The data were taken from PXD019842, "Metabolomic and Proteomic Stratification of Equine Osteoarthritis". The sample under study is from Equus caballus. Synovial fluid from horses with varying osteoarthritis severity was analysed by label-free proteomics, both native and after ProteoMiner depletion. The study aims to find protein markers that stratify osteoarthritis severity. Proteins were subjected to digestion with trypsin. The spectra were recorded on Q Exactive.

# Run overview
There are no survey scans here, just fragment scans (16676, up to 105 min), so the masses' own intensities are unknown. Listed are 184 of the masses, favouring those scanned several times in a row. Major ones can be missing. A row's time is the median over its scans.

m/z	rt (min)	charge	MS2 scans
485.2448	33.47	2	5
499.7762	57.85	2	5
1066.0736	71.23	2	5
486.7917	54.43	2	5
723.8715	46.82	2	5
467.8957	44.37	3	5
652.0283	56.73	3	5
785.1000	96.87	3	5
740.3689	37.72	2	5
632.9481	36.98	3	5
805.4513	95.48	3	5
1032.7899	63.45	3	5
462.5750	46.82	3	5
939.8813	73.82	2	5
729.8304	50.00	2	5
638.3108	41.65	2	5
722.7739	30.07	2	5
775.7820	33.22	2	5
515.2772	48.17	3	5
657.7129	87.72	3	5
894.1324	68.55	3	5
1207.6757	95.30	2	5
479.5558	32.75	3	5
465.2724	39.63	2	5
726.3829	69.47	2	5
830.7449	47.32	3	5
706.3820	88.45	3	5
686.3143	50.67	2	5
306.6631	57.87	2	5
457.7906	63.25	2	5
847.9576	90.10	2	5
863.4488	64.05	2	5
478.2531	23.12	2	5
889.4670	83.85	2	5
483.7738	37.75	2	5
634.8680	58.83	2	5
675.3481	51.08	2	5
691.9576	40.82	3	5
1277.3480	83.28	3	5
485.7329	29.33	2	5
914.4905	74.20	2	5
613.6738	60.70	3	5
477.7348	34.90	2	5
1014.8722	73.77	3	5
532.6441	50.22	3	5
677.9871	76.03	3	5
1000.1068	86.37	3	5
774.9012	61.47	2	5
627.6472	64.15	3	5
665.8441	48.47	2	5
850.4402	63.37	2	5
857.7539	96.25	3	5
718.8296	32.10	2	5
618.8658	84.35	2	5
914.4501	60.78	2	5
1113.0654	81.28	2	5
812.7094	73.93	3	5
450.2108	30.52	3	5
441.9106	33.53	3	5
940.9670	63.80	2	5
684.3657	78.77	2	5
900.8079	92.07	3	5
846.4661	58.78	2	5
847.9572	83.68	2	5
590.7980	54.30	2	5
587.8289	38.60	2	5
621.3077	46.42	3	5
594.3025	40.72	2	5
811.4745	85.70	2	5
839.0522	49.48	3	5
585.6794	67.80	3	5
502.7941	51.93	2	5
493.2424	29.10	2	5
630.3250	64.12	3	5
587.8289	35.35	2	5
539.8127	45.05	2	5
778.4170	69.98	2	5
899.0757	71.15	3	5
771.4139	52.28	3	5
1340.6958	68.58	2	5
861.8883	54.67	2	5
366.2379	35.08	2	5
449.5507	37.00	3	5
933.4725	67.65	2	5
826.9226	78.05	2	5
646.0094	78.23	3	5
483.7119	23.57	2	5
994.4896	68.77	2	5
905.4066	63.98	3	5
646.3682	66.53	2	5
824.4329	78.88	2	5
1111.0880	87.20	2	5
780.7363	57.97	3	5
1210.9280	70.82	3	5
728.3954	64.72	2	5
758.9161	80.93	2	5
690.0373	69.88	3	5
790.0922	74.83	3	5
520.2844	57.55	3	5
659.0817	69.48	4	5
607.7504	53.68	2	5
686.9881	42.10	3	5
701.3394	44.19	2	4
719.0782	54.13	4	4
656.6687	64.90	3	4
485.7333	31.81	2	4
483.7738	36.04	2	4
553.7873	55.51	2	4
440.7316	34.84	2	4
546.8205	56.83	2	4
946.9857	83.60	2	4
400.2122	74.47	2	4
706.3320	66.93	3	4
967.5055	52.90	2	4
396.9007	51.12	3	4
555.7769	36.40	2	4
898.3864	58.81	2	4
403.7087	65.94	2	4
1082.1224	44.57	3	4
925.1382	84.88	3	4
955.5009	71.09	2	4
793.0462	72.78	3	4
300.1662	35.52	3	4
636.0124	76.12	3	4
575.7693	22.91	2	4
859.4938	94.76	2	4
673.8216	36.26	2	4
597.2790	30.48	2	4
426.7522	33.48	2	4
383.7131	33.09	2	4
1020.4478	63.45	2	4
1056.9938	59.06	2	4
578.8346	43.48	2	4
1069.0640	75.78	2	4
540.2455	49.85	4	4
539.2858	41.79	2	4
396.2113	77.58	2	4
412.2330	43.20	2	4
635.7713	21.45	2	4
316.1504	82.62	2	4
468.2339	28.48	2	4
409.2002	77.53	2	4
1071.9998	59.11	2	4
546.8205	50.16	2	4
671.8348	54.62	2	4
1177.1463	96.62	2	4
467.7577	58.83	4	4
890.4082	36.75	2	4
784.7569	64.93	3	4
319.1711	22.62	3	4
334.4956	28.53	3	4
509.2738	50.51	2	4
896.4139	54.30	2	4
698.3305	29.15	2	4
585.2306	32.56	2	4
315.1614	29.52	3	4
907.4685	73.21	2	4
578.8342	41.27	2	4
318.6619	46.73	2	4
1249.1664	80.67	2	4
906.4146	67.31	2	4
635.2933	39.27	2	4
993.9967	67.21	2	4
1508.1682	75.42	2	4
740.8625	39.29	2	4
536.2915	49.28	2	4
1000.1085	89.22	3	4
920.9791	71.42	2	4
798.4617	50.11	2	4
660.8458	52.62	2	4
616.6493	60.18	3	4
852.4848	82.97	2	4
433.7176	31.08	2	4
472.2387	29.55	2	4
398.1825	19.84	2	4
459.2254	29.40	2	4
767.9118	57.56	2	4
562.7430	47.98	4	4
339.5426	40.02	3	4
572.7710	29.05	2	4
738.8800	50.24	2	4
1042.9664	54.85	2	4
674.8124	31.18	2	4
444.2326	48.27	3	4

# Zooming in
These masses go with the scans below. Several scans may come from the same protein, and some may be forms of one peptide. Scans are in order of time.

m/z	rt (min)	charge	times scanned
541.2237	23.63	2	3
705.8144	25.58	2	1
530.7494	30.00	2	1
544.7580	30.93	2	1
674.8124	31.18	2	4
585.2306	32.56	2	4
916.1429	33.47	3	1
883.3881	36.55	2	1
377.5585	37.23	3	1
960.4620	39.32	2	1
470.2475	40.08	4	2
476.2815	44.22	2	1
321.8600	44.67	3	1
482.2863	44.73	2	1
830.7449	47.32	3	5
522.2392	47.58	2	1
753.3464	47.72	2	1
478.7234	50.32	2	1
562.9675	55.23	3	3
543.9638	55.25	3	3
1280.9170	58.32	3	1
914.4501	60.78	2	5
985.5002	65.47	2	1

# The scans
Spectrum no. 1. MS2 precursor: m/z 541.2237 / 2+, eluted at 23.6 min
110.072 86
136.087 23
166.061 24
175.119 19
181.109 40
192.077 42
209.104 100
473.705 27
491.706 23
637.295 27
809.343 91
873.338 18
Interpreted peaks:
175.119: y1
873.338: y7
209.104: b2
637.295: y5-CH4SO
809.343: y7-CH4SO
181.109: a2
110.072: imm H
Leading candidate: AHGDSEYM(ox)R (90%)

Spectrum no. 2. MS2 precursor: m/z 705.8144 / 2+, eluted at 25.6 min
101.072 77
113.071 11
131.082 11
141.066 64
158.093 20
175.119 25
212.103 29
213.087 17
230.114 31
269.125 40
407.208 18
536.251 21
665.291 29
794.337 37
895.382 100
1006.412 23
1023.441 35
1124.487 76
Interpreted peaks:
175.119: y1
407.208: y3
536.251: y4
665.291: y5
794.337: y6
895.382: y7
1023.441: y8
1124.487: y9
158.093: y1-NH3
1006.412: y8-NH3
141.066: b2-H2O
269.125: b3-H2O
131.082: a2
212.103: internal-TQ-H2O
230.114: internal-TQ
101.072: imm Q
Leading candidate: GTQTQTEEEMTR (99%)

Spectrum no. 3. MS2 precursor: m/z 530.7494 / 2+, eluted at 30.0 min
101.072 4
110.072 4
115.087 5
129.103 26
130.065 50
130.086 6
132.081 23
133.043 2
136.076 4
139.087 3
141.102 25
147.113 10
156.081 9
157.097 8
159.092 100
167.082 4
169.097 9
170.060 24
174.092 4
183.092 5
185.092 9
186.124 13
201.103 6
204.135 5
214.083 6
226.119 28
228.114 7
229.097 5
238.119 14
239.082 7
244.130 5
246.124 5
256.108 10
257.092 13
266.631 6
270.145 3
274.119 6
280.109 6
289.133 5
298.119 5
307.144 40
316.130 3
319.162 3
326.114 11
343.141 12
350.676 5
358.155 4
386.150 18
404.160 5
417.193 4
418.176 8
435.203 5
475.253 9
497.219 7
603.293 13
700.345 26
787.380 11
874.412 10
Interpreted peaks:
147.113: y1
307.144: y2
435.203: y3
266.631: y4²⁺
603.293: y5
700.345: y6
350.676: y6²⁺
787.380: y7
874.412: y8
274.119: b2
129.103: y1-H2O
130.086: y1-NH3
289.133: y2-H2O
417.193: y3-H2O
418.176: y3-NH3
256.108: b2-H2O
343.141: b3-H2O
246.124: a2
386.150: internal-PQC(cam)
101.072: imm Q
133.043: imm C(cam)
159.092: imm W
Leading candidate: WSSPAPQC(cam)K (99%)

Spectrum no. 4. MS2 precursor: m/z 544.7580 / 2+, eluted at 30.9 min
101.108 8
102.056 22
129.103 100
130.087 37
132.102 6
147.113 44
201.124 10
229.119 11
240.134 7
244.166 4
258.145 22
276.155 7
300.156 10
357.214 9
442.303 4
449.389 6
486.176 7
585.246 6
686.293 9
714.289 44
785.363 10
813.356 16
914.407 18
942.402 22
Interpreted peaks:
147.113: y1
276.155: y2
486.176: b4
585.246: b5
714.289: b6
813.356: b7
942.402: b8
129.103: y1-H2O
130.087: y1-NH3
258.145: y2-H2O
357.214: y3-H2O
686.293: a6
785.363: a7
914.407: a8
201.124: internal-VE-CO
229.119: internal-VE
101.108: imm K
102.056: imm E
Leading candidate: C(pyrocam)EGRVEVEK (70%)

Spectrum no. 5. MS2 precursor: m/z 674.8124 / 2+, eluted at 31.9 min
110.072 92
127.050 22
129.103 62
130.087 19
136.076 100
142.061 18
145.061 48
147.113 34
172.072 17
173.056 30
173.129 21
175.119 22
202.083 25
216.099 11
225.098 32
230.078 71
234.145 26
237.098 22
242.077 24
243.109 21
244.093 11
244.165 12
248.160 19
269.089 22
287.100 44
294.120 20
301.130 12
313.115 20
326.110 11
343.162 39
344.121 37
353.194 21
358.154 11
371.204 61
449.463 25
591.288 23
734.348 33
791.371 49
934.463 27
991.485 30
Interpreted peaks:
147.113: y1
234.145: y2
371.204: y3
734.348: y6
934.463: y8
173.056: b1
230.078: b2
287.100: b3
344.121: b4
129.103: y1-H2O
130.087: y1-NH3
353.194: y3-H2O
269.089: b3-H2O
326.110: b4-H2O
145.061: a1
202.083: a2
172.072: internal-GGG
216.099: internal-GAS
225.098: internal-HS
243.109: internal-GGGA
301.130: internal-YH
110.072: imm H
136.076: imm Y
Leading candidate: (cam)-DGGGASLAEYHSK (50%); or D(cam)GGGASLAEYHSK (5%)

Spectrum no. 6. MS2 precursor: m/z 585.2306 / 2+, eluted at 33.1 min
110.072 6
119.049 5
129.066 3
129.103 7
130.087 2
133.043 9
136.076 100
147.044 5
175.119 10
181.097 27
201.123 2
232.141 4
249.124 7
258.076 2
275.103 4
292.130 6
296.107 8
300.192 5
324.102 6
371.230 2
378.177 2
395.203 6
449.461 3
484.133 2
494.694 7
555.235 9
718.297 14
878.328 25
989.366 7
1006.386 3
Interpreted peaks:
175.119: y1
232.141: y2
395.203: y3
555.235: y4
718.297: y5
878.328: y6
1006.386: y7
292.130: b2
378.177: y3-NH3
989.366: y7-NH3
275.103: b2-NH3
296.107: internal-C(cam)Y-CO
324.102: internal-C(cam)Y
484.133: internal-C(cam)YC(cam)
133.043: imm C(cam)
136.076: imm Y
Leading candidate: YQC(cam)YC(cam)YGR (99%)

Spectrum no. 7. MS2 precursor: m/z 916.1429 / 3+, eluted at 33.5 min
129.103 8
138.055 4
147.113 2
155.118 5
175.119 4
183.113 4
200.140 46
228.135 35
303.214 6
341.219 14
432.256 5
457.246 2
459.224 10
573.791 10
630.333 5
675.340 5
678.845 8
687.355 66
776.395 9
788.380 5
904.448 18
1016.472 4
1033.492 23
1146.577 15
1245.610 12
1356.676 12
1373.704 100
Interpreted peaks:
147.113: y1
1373.704: b13
687.355: b13²⁺
129.103: y1-H2O
630.333: y5-H2O
1356.676: b13-NH3
678.845: b13-NH3²⁺
200.140: internal-LN-CO
228.135: internal-LN
341.219: internal-LNL
Leading candidate: ESEATSVTERGILDLNLRNC(cam)LIDK (50%); or LGGFGSRSLC(cam)AVGSPRVAVSC(cam)GWPLR (5%)

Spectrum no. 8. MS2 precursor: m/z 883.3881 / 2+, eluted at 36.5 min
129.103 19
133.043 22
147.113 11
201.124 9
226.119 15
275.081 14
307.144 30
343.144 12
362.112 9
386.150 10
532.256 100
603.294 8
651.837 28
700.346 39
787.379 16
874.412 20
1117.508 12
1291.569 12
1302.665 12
Against scan 3, the neutral mass is about 705.28 Da heavier. Recurring here: scan 3's y1, y2, y5, y6, y7 and y8.
Interpreted peaks:
147.113: y1
307.144: y2
532.256: y4
603.294: y5
700.346: y6
787.379: y7
874.412: y8
1117.508: y10
1291.569: y12
201.124: b2
129.103: y1-H2O
343.144: b3-H2O
226.119: internal-PQ
275.081: internal-C(cam)N
362.112: internal-SC(cam)N
386.150: internal-PQC(cam)
133.043: imm C(cam)
Leading candidate: LSC(cam)NSSGWSSPAPQC(cam)K (99%)

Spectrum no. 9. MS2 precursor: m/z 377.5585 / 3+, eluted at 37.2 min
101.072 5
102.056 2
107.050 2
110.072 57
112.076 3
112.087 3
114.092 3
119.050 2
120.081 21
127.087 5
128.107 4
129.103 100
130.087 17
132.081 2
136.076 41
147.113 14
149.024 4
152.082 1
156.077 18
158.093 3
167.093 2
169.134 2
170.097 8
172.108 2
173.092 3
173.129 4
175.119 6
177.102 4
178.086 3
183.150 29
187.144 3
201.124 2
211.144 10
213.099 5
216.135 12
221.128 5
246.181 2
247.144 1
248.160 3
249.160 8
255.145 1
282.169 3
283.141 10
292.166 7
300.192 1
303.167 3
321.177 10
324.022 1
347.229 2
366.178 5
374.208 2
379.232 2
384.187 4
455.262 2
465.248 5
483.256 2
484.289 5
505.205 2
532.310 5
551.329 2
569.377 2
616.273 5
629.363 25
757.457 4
Interpreted peaks:
147.113: y1
246.181: y2
347.229: y3
532.310: y5
629.363: y6
757.457: y7
379.232: y7²⁺
211.144: b2
374.208: b3
129.103: y1-H2O
130.087: y1-NH3
484.289: b4-H2O
183.150: a2
283.141: internal-PGQ
384.187: internal-PGQT
483.256: internal-PGQTV
101.072: imm Q
136.076: imm Y
Leading candidate: PIYKPGQTVK (99%)

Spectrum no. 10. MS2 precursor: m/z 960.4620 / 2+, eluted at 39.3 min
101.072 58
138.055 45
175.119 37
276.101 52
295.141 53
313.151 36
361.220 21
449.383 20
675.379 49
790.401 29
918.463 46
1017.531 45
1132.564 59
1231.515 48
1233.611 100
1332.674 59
Interpreted peaks:
175.119: y1
361.220: y3
675.379: y6
790.401: y7
918.463: y8
1017.531: y9
1132.564: y10
1233.611: y11
1332.674: y12
313.151: b3
295.141: b3-H2O
276.101: internal-QM(ox)
101.072: imm Q
Leading candidate: PSQM(ox)QVTDVQDNSISVR (99%)

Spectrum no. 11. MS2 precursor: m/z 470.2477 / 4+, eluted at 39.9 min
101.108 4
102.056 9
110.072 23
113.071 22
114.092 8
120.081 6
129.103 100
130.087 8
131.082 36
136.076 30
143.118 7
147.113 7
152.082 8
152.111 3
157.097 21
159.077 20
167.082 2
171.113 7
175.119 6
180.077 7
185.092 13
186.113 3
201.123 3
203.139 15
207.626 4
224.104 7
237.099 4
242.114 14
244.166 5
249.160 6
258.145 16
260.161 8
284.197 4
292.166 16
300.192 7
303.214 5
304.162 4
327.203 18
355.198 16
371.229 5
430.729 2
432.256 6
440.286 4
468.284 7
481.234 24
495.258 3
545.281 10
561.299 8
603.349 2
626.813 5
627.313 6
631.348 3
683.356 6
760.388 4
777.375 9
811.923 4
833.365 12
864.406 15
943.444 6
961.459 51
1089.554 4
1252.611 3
Interpreted peaks:
147.113: y1
303.214: y2
152.111: y2²⁺
432.256: y3
561.299: y4
777.375: y6
864.406: y7
961.459: y8
481.234: y8²⁺
1089.554: y9
545.281: y9²⁺
1252.611: y10
626.813: y10²⁺
683.356: y11²⁺
811.923: y14²⁺
430.729: y15⁴⁺
159.077: b2
129.103: y1-H2O
130.087: y1-NH3
207.626: y3-H2O²⁺
943.444: y8-H2O
495.258: b6-H2O
131.082: a2
224.104: internal-PSG-H2O
242.114: internal-PSG
258.145: internal-SGI
284.197: internal-GIL
355.198: internal-PSGI
371.229: internal-SGIL
468.284: internal-PSGIL
631.348: internal-PSGILY
101.108: imm K
102.056: imm E
136.076: imm Y
627.313: y10²⁺ isotope
Leading candidate: GTPSGILYKPSSEEERK (99%)

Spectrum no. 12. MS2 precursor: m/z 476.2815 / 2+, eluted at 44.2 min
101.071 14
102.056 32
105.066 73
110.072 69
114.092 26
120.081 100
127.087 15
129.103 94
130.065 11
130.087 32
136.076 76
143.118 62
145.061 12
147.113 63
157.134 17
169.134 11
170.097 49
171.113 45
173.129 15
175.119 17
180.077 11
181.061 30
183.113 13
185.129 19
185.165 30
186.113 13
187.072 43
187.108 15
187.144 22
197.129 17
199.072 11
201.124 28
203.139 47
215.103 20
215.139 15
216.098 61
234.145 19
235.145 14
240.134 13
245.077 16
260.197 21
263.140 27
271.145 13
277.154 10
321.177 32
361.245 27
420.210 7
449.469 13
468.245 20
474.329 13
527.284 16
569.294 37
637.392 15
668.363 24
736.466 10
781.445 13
Interpreted peaks:
147.113: y1
234.145: y2
321.177: y3
468.245: y4
569.294: y5
668.363: y6
781.445: y7
171.113: b2
129.103: y1-H2O
130.087: y1-NH3
143.118: a2
120.081: imm F
Leading candidate: VAIVTFSSK (99%)

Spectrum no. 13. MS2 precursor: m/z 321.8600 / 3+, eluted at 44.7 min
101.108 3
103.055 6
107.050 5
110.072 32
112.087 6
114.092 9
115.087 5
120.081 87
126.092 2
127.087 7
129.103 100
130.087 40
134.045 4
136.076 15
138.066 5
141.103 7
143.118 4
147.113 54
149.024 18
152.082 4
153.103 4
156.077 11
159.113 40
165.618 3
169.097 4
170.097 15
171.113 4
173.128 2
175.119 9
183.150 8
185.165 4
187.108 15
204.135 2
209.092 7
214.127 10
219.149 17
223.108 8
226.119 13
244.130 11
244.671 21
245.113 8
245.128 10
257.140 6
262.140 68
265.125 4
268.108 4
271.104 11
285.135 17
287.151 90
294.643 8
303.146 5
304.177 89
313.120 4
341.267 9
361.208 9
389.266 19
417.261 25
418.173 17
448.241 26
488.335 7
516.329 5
Interpreted peaks:
147.113: y1
262.140: y2
361.208: y3
448.241: y4
304.177: b2
417.261: b3
516.329: b4
129.103: y1-H2O
130.087: y1-NH3
244.130: y2-H2O
245.113: y2-NH3
287.151: b2-NH3
389.266: a3
488.335: a4
159.113: internal-VS-CO
169.097: internal-VS-H2O
187.108: internal-VS
101.108: imm K
112.087: imm R-NH3
120.081: imm F
Leading candidate: FRIVSVDK (99%)

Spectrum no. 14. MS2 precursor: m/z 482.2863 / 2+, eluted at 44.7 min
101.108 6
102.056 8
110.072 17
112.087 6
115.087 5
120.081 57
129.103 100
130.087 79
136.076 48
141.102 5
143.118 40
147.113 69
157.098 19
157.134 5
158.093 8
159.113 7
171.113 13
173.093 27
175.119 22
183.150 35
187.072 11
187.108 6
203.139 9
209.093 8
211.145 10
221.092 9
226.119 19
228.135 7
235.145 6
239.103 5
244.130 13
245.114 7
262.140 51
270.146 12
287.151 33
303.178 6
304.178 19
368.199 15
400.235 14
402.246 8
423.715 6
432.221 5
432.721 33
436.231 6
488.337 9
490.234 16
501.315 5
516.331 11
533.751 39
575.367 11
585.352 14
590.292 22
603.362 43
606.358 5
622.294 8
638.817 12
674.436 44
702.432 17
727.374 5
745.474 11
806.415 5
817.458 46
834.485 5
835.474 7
Same neutral mass as scan 13, in a different charge state and at about the same time. Recurring here: that scan's b2, b4, y1 and y2.
Interpreted peaks:
147.113: y1
262.140: y2
304.178: b2
516.331: b4
603.362: b5
702.432: b6
817.458: b7
129.103: y1-H2O
130.087: y1-NH3
244.130: y2-H2O
245.114: y2-NH3
287.151: b2-NH3
400.235: b3-NH3
585.352: b5-H2O
488.337: a4
575.367: a5
674.436: a6
101.108: imm K
112.087: imm R-NH3
120.081: imm F
Leading candidate: FRIVSVDK (99%)

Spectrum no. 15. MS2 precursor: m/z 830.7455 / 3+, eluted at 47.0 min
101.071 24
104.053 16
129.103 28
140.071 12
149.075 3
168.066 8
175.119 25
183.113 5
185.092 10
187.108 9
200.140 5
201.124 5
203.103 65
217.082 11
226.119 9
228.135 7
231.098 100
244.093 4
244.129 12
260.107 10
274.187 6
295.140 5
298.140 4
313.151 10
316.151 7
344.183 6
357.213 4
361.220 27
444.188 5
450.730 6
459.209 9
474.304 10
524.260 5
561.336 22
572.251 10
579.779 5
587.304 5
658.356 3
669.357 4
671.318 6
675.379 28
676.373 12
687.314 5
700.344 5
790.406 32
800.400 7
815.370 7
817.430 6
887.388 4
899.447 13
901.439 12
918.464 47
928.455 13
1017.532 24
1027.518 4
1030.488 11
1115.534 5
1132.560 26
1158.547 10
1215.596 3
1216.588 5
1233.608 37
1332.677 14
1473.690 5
Compared with scan 10, the neutral mass is about 570.31 Da heavier. The peaks in common include that scan's y3, y6, y7, y8, y9, y10, y11 and y12.
Interpreted peaks:
175.119: y1
274.187: y2
361.220: y3
474.304: y4
561.336: y5
675.379: y6
790.406: y7
918.464: y8
1017.532: y9
1132.560: y10
1233.608: y11
1332.677: y12
231.098: b2
344.183: b3
459.209: b4
587.304: b5
899.447: b8
1030.488: b9
1158.547: b10
579.779: b10²⁺
1473.690: b13
658.356: y6-NH3
901.439: y8-NH3
450.730: y8-H2O²⁺
1115.534: y10-NH3
1215.596: y11-H2O
1216.588: y11-NH3
671.318: b12-NH3²⁺
203.103: a2
183.113: internal-VT-H2O
185.092: internal-PS
187.108: internal-SV
200.140: internal-QV-CO
201.124: internal-VT
217.082: internal-TD
228.135: internal-QV
244.093: internal-QD
244.129: internal-DK
260.107: internal-QM
295.140: internal-PSQ-H2O
298.140: internal-VTD-H2O
313.151: internal-PSQ
316.151: internal-VTD
357.213: internal-IDK
444.188: internal-PSQM
572.251: internal-PSQMQ
101.071: imm Q
104.053: imm M
Leading candidate: TEIDKPSQMQVTDVQDNSISVR (99%)

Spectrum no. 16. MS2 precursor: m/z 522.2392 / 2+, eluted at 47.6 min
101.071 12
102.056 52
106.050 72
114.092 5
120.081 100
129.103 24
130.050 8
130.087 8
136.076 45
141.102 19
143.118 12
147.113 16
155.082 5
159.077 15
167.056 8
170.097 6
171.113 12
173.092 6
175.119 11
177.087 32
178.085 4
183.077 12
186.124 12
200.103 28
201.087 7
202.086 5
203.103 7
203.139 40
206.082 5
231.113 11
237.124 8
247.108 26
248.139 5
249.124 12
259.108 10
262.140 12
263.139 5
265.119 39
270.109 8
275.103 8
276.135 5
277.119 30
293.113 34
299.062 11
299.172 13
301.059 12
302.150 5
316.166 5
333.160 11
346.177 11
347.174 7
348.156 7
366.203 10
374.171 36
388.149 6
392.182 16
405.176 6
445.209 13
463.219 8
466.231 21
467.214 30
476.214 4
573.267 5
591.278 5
Interpreted peaks:
106.050: y1
177.087: y2
293.113: b2
392.182: b3
463.219: b4
591.278: b5
159.077: y2-H2O
275.103: b2-H2O
374.171: b3-H2O
445.209: b4-H2O
573.267: b5-H2O
102.056: a1
265.119: a2
143.118: internal-VA-CO
171.113: internal-VA
173.092: internal-EA-CO
183.077: internal-EA-H2O
200.103: internal-AQ
201.087: internal-EA
248.139: internal-QF-CO
249.124: internal-FE-CO
259.108: internal-FE-H2O
263.139: internal-YV
276.135: internal-QF
277.119: internal-FE
299.172: internal-VAQ
347.174: internal-AQF
348.156: internal-FEA
405.176: internal-QFE
476.214: internal-AQFE
101.071: imm Q
120.081: imm F
136.076: imm Y
Leading candidate: EYVAQFEAS (99%)

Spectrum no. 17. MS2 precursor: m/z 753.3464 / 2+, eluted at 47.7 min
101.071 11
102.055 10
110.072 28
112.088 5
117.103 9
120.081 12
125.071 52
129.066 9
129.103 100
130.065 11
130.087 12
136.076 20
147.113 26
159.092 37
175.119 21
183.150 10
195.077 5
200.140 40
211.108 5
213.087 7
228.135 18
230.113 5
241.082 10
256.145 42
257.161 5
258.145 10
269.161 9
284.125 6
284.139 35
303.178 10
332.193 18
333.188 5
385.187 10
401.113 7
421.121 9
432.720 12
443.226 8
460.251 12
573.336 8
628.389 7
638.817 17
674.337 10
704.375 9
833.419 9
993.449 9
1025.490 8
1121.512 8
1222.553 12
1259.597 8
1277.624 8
Interpreted peaks:
147.113: y1
332.193: y3
460.251: y4
573.336: y5
704.375: y6
833.419: y7
993.449: y8
1121.512: y9
1222.553: y10
284.139: b2
385.187: b3
129.103: y1-H2O
130.087: y1-NH3
257.161: y2-H2O
258.145: y2-NH3
443.226: y4-NH3
256.145: a2
421.121: internal-C(cam)EM
101.071: imm Q
102.055: imm E
159.092: imm W
Leading candidate: PWTQC(cam)EMLQGQK (99%)

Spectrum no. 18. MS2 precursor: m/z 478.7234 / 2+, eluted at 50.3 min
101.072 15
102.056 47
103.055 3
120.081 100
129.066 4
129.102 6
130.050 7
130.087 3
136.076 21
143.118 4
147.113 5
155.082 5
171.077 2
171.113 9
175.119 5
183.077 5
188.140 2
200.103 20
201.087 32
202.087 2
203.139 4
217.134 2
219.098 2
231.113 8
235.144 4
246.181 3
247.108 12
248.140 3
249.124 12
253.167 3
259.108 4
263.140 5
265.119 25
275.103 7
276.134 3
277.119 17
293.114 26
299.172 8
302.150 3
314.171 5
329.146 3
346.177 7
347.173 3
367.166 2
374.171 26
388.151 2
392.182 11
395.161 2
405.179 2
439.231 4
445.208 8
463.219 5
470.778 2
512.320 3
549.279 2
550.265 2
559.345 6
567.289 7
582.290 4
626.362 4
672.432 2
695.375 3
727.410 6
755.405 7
Against scan 16, this peptide measures about 87.03 Da lighter. Shared peaks include scan 16's b2, b3 and b4.
Interpreted peaks:
219.098: y2
293.114: b2
392.182: b3
463.219: b4
201.087: y2-H2O
275.103: b2-H2O
374.171: b3-H2O
445.208: b4-H2O
102.056: a1
265.119: a2
143.118: internal-VA-CO
171.113: internal-VA
200.103: internal-AQ
235.144: internal-YV-CO
248.140: internal-QF-CO
249.124: internal-FE-CO
259.108: internal-FE-H2O
263.140: internal-YV
276.134: internal-QF
277.119: internal-FE
299.172: internal-VAQ
347.173: internal-AQF
405.179: internal-QFE
101.072: imm Q
120.081: imm F
136.076: imm Y
Leading candidate: EYVAQFEA (90%)

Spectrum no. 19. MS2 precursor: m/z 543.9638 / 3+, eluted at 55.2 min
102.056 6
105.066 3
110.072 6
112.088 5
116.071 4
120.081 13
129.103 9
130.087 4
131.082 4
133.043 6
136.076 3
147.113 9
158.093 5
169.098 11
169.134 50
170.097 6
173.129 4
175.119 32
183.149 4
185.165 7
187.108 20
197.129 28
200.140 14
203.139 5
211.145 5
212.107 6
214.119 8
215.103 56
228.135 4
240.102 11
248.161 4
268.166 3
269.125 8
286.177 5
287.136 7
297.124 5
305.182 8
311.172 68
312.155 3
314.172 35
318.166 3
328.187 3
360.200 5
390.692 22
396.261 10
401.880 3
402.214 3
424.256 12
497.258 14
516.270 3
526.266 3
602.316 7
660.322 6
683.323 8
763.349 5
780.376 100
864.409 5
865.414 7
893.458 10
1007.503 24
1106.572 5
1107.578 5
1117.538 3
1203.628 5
Interpreted peaks:
175.119: y1
360.200: y3
497.258: y4
683.323: y6
780.376: y7
390.692: y7²⁺
893.458: y8
1007.503: y9
1106.572: y10
1203.628: y11
602.316: y11²⁺
215.103: b2
314.172: b3
158.093: y1-NH3
763.349: y7-NH3
187.108: a2
286.177: a3
169.134: internal-PV-CO
183.149: internal-LP-CO
197.129: internal-PV
200.140: internal-NL-CO
211.145: internal-LP
214.119: internal-VN
228.135: internal-NL
268.166: internal-LPG
311.172: internal-PVN
328.187: internal-DVL
424.256: internal-LPVN
102.056: imm E
110.072: imm H
112.088: imm R-NH3
1107.578: y10 isotope
Leading candidate: VDVLPVNLPGEHGQR (99%)

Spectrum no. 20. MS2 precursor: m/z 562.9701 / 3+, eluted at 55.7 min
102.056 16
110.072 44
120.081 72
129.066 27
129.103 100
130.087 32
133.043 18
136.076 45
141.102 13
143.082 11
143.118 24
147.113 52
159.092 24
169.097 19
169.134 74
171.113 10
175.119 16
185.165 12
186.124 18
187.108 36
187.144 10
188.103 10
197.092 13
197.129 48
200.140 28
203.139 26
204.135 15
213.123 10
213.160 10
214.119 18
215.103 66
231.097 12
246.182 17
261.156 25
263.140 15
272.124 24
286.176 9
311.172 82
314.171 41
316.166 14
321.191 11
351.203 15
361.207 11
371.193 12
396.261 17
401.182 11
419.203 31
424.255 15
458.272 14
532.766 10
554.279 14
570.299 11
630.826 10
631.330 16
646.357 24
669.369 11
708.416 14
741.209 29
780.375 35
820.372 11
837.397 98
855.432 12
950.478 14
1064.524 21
Relative to scan 19, this peptide measures about 57.02 Da heavier. Recurring here: scan 19's b2, b3 and y1. Shifted by that mass, divided by the ion's charge: scan 19's y4 to 554.279, y7 to 837.397, y7²⁺ to 419.203, y8 to 950.478, y9 to 1064.524.
Interpreted peaks:
175.119: y1
554.279: y4
837.397: y7
419.203: y7²⁺
950.478: y8
1064.524: y9
532.766: y9²⁺
630.826: y11²⁺
215.103: b2
314.171: b3
820.372: y7-NH3
197.092: b2-H2O
187.108: a2
286.176: a3
311.172: internal-PVN
424.255: internal-LPVN
102.056: imm E
110.072: imm H
631.330: y11²⁺ isotope
Leading candidate: VDVLPVNLPGEH(cam)GQR (70%)

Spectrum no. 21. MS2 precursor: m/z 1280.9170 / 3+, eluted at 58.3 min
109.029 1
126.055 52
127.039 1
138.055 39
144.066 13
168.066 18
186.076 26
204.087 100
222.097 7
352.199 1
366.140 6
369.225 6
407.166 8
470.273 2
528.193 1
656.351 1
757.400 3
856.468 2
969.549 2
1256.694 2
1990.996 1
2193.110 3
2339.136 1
Interpreted peaks: none
Leading candidate: unassigned

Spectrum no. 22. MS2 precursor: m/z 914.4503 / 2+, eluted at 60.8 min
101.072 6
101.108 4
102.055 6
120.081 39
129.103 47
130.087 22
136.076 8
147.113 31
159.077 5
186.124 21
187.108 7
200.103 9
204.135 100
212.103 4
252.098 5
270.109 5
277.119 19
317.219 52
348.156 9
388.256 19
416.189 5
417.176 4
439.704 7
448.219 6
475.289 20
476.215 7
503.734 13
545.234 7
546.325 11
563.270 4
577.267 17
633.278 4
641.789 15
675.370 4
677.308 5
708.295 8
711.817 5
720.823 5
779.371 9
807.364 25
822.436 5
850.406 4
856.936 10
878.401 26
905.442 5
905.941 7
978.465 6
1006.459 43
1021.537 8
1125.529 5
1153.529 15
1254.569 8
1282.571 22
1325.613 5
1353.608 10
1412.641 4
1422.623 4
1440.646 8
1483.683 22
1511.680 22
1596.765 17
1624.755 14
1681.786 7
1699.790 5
Interpreted peaks:
147.113: y1
204.135: y2
317.219: y3
388.256: y4
475.289: y5
546.325: y6
675.370: y7
822.436: y8
1021.537: y10
856.936: y16²⁺
416.189: b4
545.234: b5
708.295: b6
807.364: b7
878.401: b8
439.704: b8²⁺
1006.459: b9
503.734: b9²⁺
1153.529: b10
577.267: b10²⁺
1282.571: b11
641.789: b11²⁺
1353.608: b12
677.308: b12²⁺
1440.646: b13
720.823: b13²⁺
1511.680: b14
1624.755: b15
1681.786: b16
129.103: y1-H2O
130.087: y1-NH3
186.124: y2-H2O
187.108: y2-NH3
633.278: b11-NH3²⁺
1422.623: b13-H2O
711.817: b13-H2O²⁺
779.371: a7
850.406: a8
978.465: a9
1125.529: a10
1254.569: a11
1325.613: a12
1412.641: a13
1483.683: a14
1596.765: a15
905.442: precursor-H2O²⁺
905.941: precursor-NH3²⁺
159.077: internal-AS
200.103: internal-AQ
277.119: internal-FE
348.156: internal-FEA
476.215: internal-AQFE
101.072: imm Q
101.108: imm K
102.055: imm E
120.081: imm F
136.076: imm Y
Leading candidate: DSGREYVAQFEASALGK (99%)

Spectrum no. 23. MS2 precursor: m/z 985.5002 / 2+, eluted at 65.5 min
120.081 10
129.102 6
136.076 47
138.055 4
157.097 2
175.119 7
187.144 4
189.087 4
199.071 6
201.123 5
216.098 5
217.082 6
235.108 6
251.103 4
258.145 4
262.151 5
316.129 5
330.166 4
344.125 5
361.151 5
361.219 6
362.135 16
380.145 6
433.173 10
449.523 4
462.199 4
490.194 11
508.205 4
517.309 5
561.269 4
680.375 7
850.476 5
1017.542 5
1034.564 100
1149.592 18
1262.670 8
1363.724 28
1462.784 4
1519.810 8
Interpreted peaks:
175.119: y1
262.151: y2
361.219: y3
517.309: y5
680.375: y6
850.476: y8
1034.564: y10
1149.592: y11
1262.670: y12
1363.724: y13
1462.784: y14
1519.810: y15
217.082: b2
380.145: b3
508.205: b5
1017.542: y10-NH3
199.071: b2-H2O
362.135: b3-H2O
433.173: b4-H2O
490.194: b5-H2O
189.087: a2
129.102: internal-GV-CO
157.097: internal-GV
201.123: internal-VT
235.108: internal-YA
251.103: internal-SY
258.145: internal-GVT
330.166: internal-TLD
136.076: imm Y
Leading candidate: ESYAGVTLDPSGIYGVVSR (99%)

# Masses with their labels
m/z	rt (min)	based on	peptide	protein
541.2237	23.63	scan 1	AHGDSEYM(ox)R	Complement C5 (A0A9L0RMF3)
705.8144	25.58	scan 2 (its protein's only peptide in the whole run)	GTQTQTEEEMTR	FSTL1 (rests on one peptide)
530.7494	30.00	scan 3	WSSPAPQC(cam)K	C4BPA
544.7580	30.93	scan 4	C(pyrocam)EGRVEVEK (uncertain)	CD5L, if the peptide is right
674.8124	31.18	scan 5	(cam)-DGGGASLAEYHSK (uncertain)	APOA1, if the peptide is right
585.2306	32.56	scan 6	YQC(cam)YC(cam)YGR	FN1
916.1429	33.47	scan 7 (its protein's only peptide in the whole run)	ESEATSVTERGILDLNLRNC(cam)LIDK (only a guess)	CCDC146, if the peptide is right (rests on one peptide)
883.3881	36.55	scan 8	LSC(cam)NSSGWSSPAPQC(cam)K	C4BPA
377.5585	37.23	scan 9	PIYKPGQTVK	A2M
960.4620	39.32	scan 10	PSQM(ox)QVTDVQDNSISVR	FN1
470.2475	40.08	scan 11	GTPSGILYKPSSEEERK	CD5L
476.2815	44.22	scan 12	VAIVTFSSK	SVEP1
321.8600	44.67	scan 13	FRIVSVDK	A2M
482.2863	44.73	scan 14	FRIVSVDK	A2M
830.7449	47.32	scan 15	TEIDKPSQMQVTDVQDNSISVR	FN1
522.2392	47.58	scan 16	EYVAQFEAS	APOA1
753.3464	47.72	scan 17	PWTQC(cam)EMLQGQK	CFP
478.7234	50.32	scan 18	EYVAQFEA	APOA1
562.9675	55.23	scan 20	VDVLPVNLPGEH(cam)GQR (uncertain)	FN1, if the peptide is right
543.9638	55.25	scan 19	VDVLPVNLPGEHGQR	FN1
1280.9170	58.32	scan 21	unknown	-
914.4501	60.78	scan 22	DSGREYVAQFEASALGK	APOA1
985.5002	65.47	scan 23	ESYAGVTLDPSGIYGVVSR	Complement C5 (A0A9L0RMF3)

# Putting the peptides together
- Scans 1 and 23: 2 peptides of Complement C5 (C5, A0A9L0RMF3). These scans cover residues 937-955 and 1393-1401 of its 1679 residues.
- Scans 3 and 8: 2 peptides of Complement component 4 binding protein alpha (C4BPA, A0A3Q2HVB6). These scans cover residues 583-598 of its 714 residues.
- Scans 6, 10, 15 and 19: 4 peptides of Fibronectin (FN1, Q28377). These scans cover residues 585-592, 939-953 and 1631-1652 of its 2477 residues. Scan 20 may belong here too.
- Scans 16, 18 and 22: 3 peptides of Apolipoprotein A-I (APOA1, A0A9L0RR06). These scans cover residues 47-63 of its 251 residues. Scan 5 may belong here too.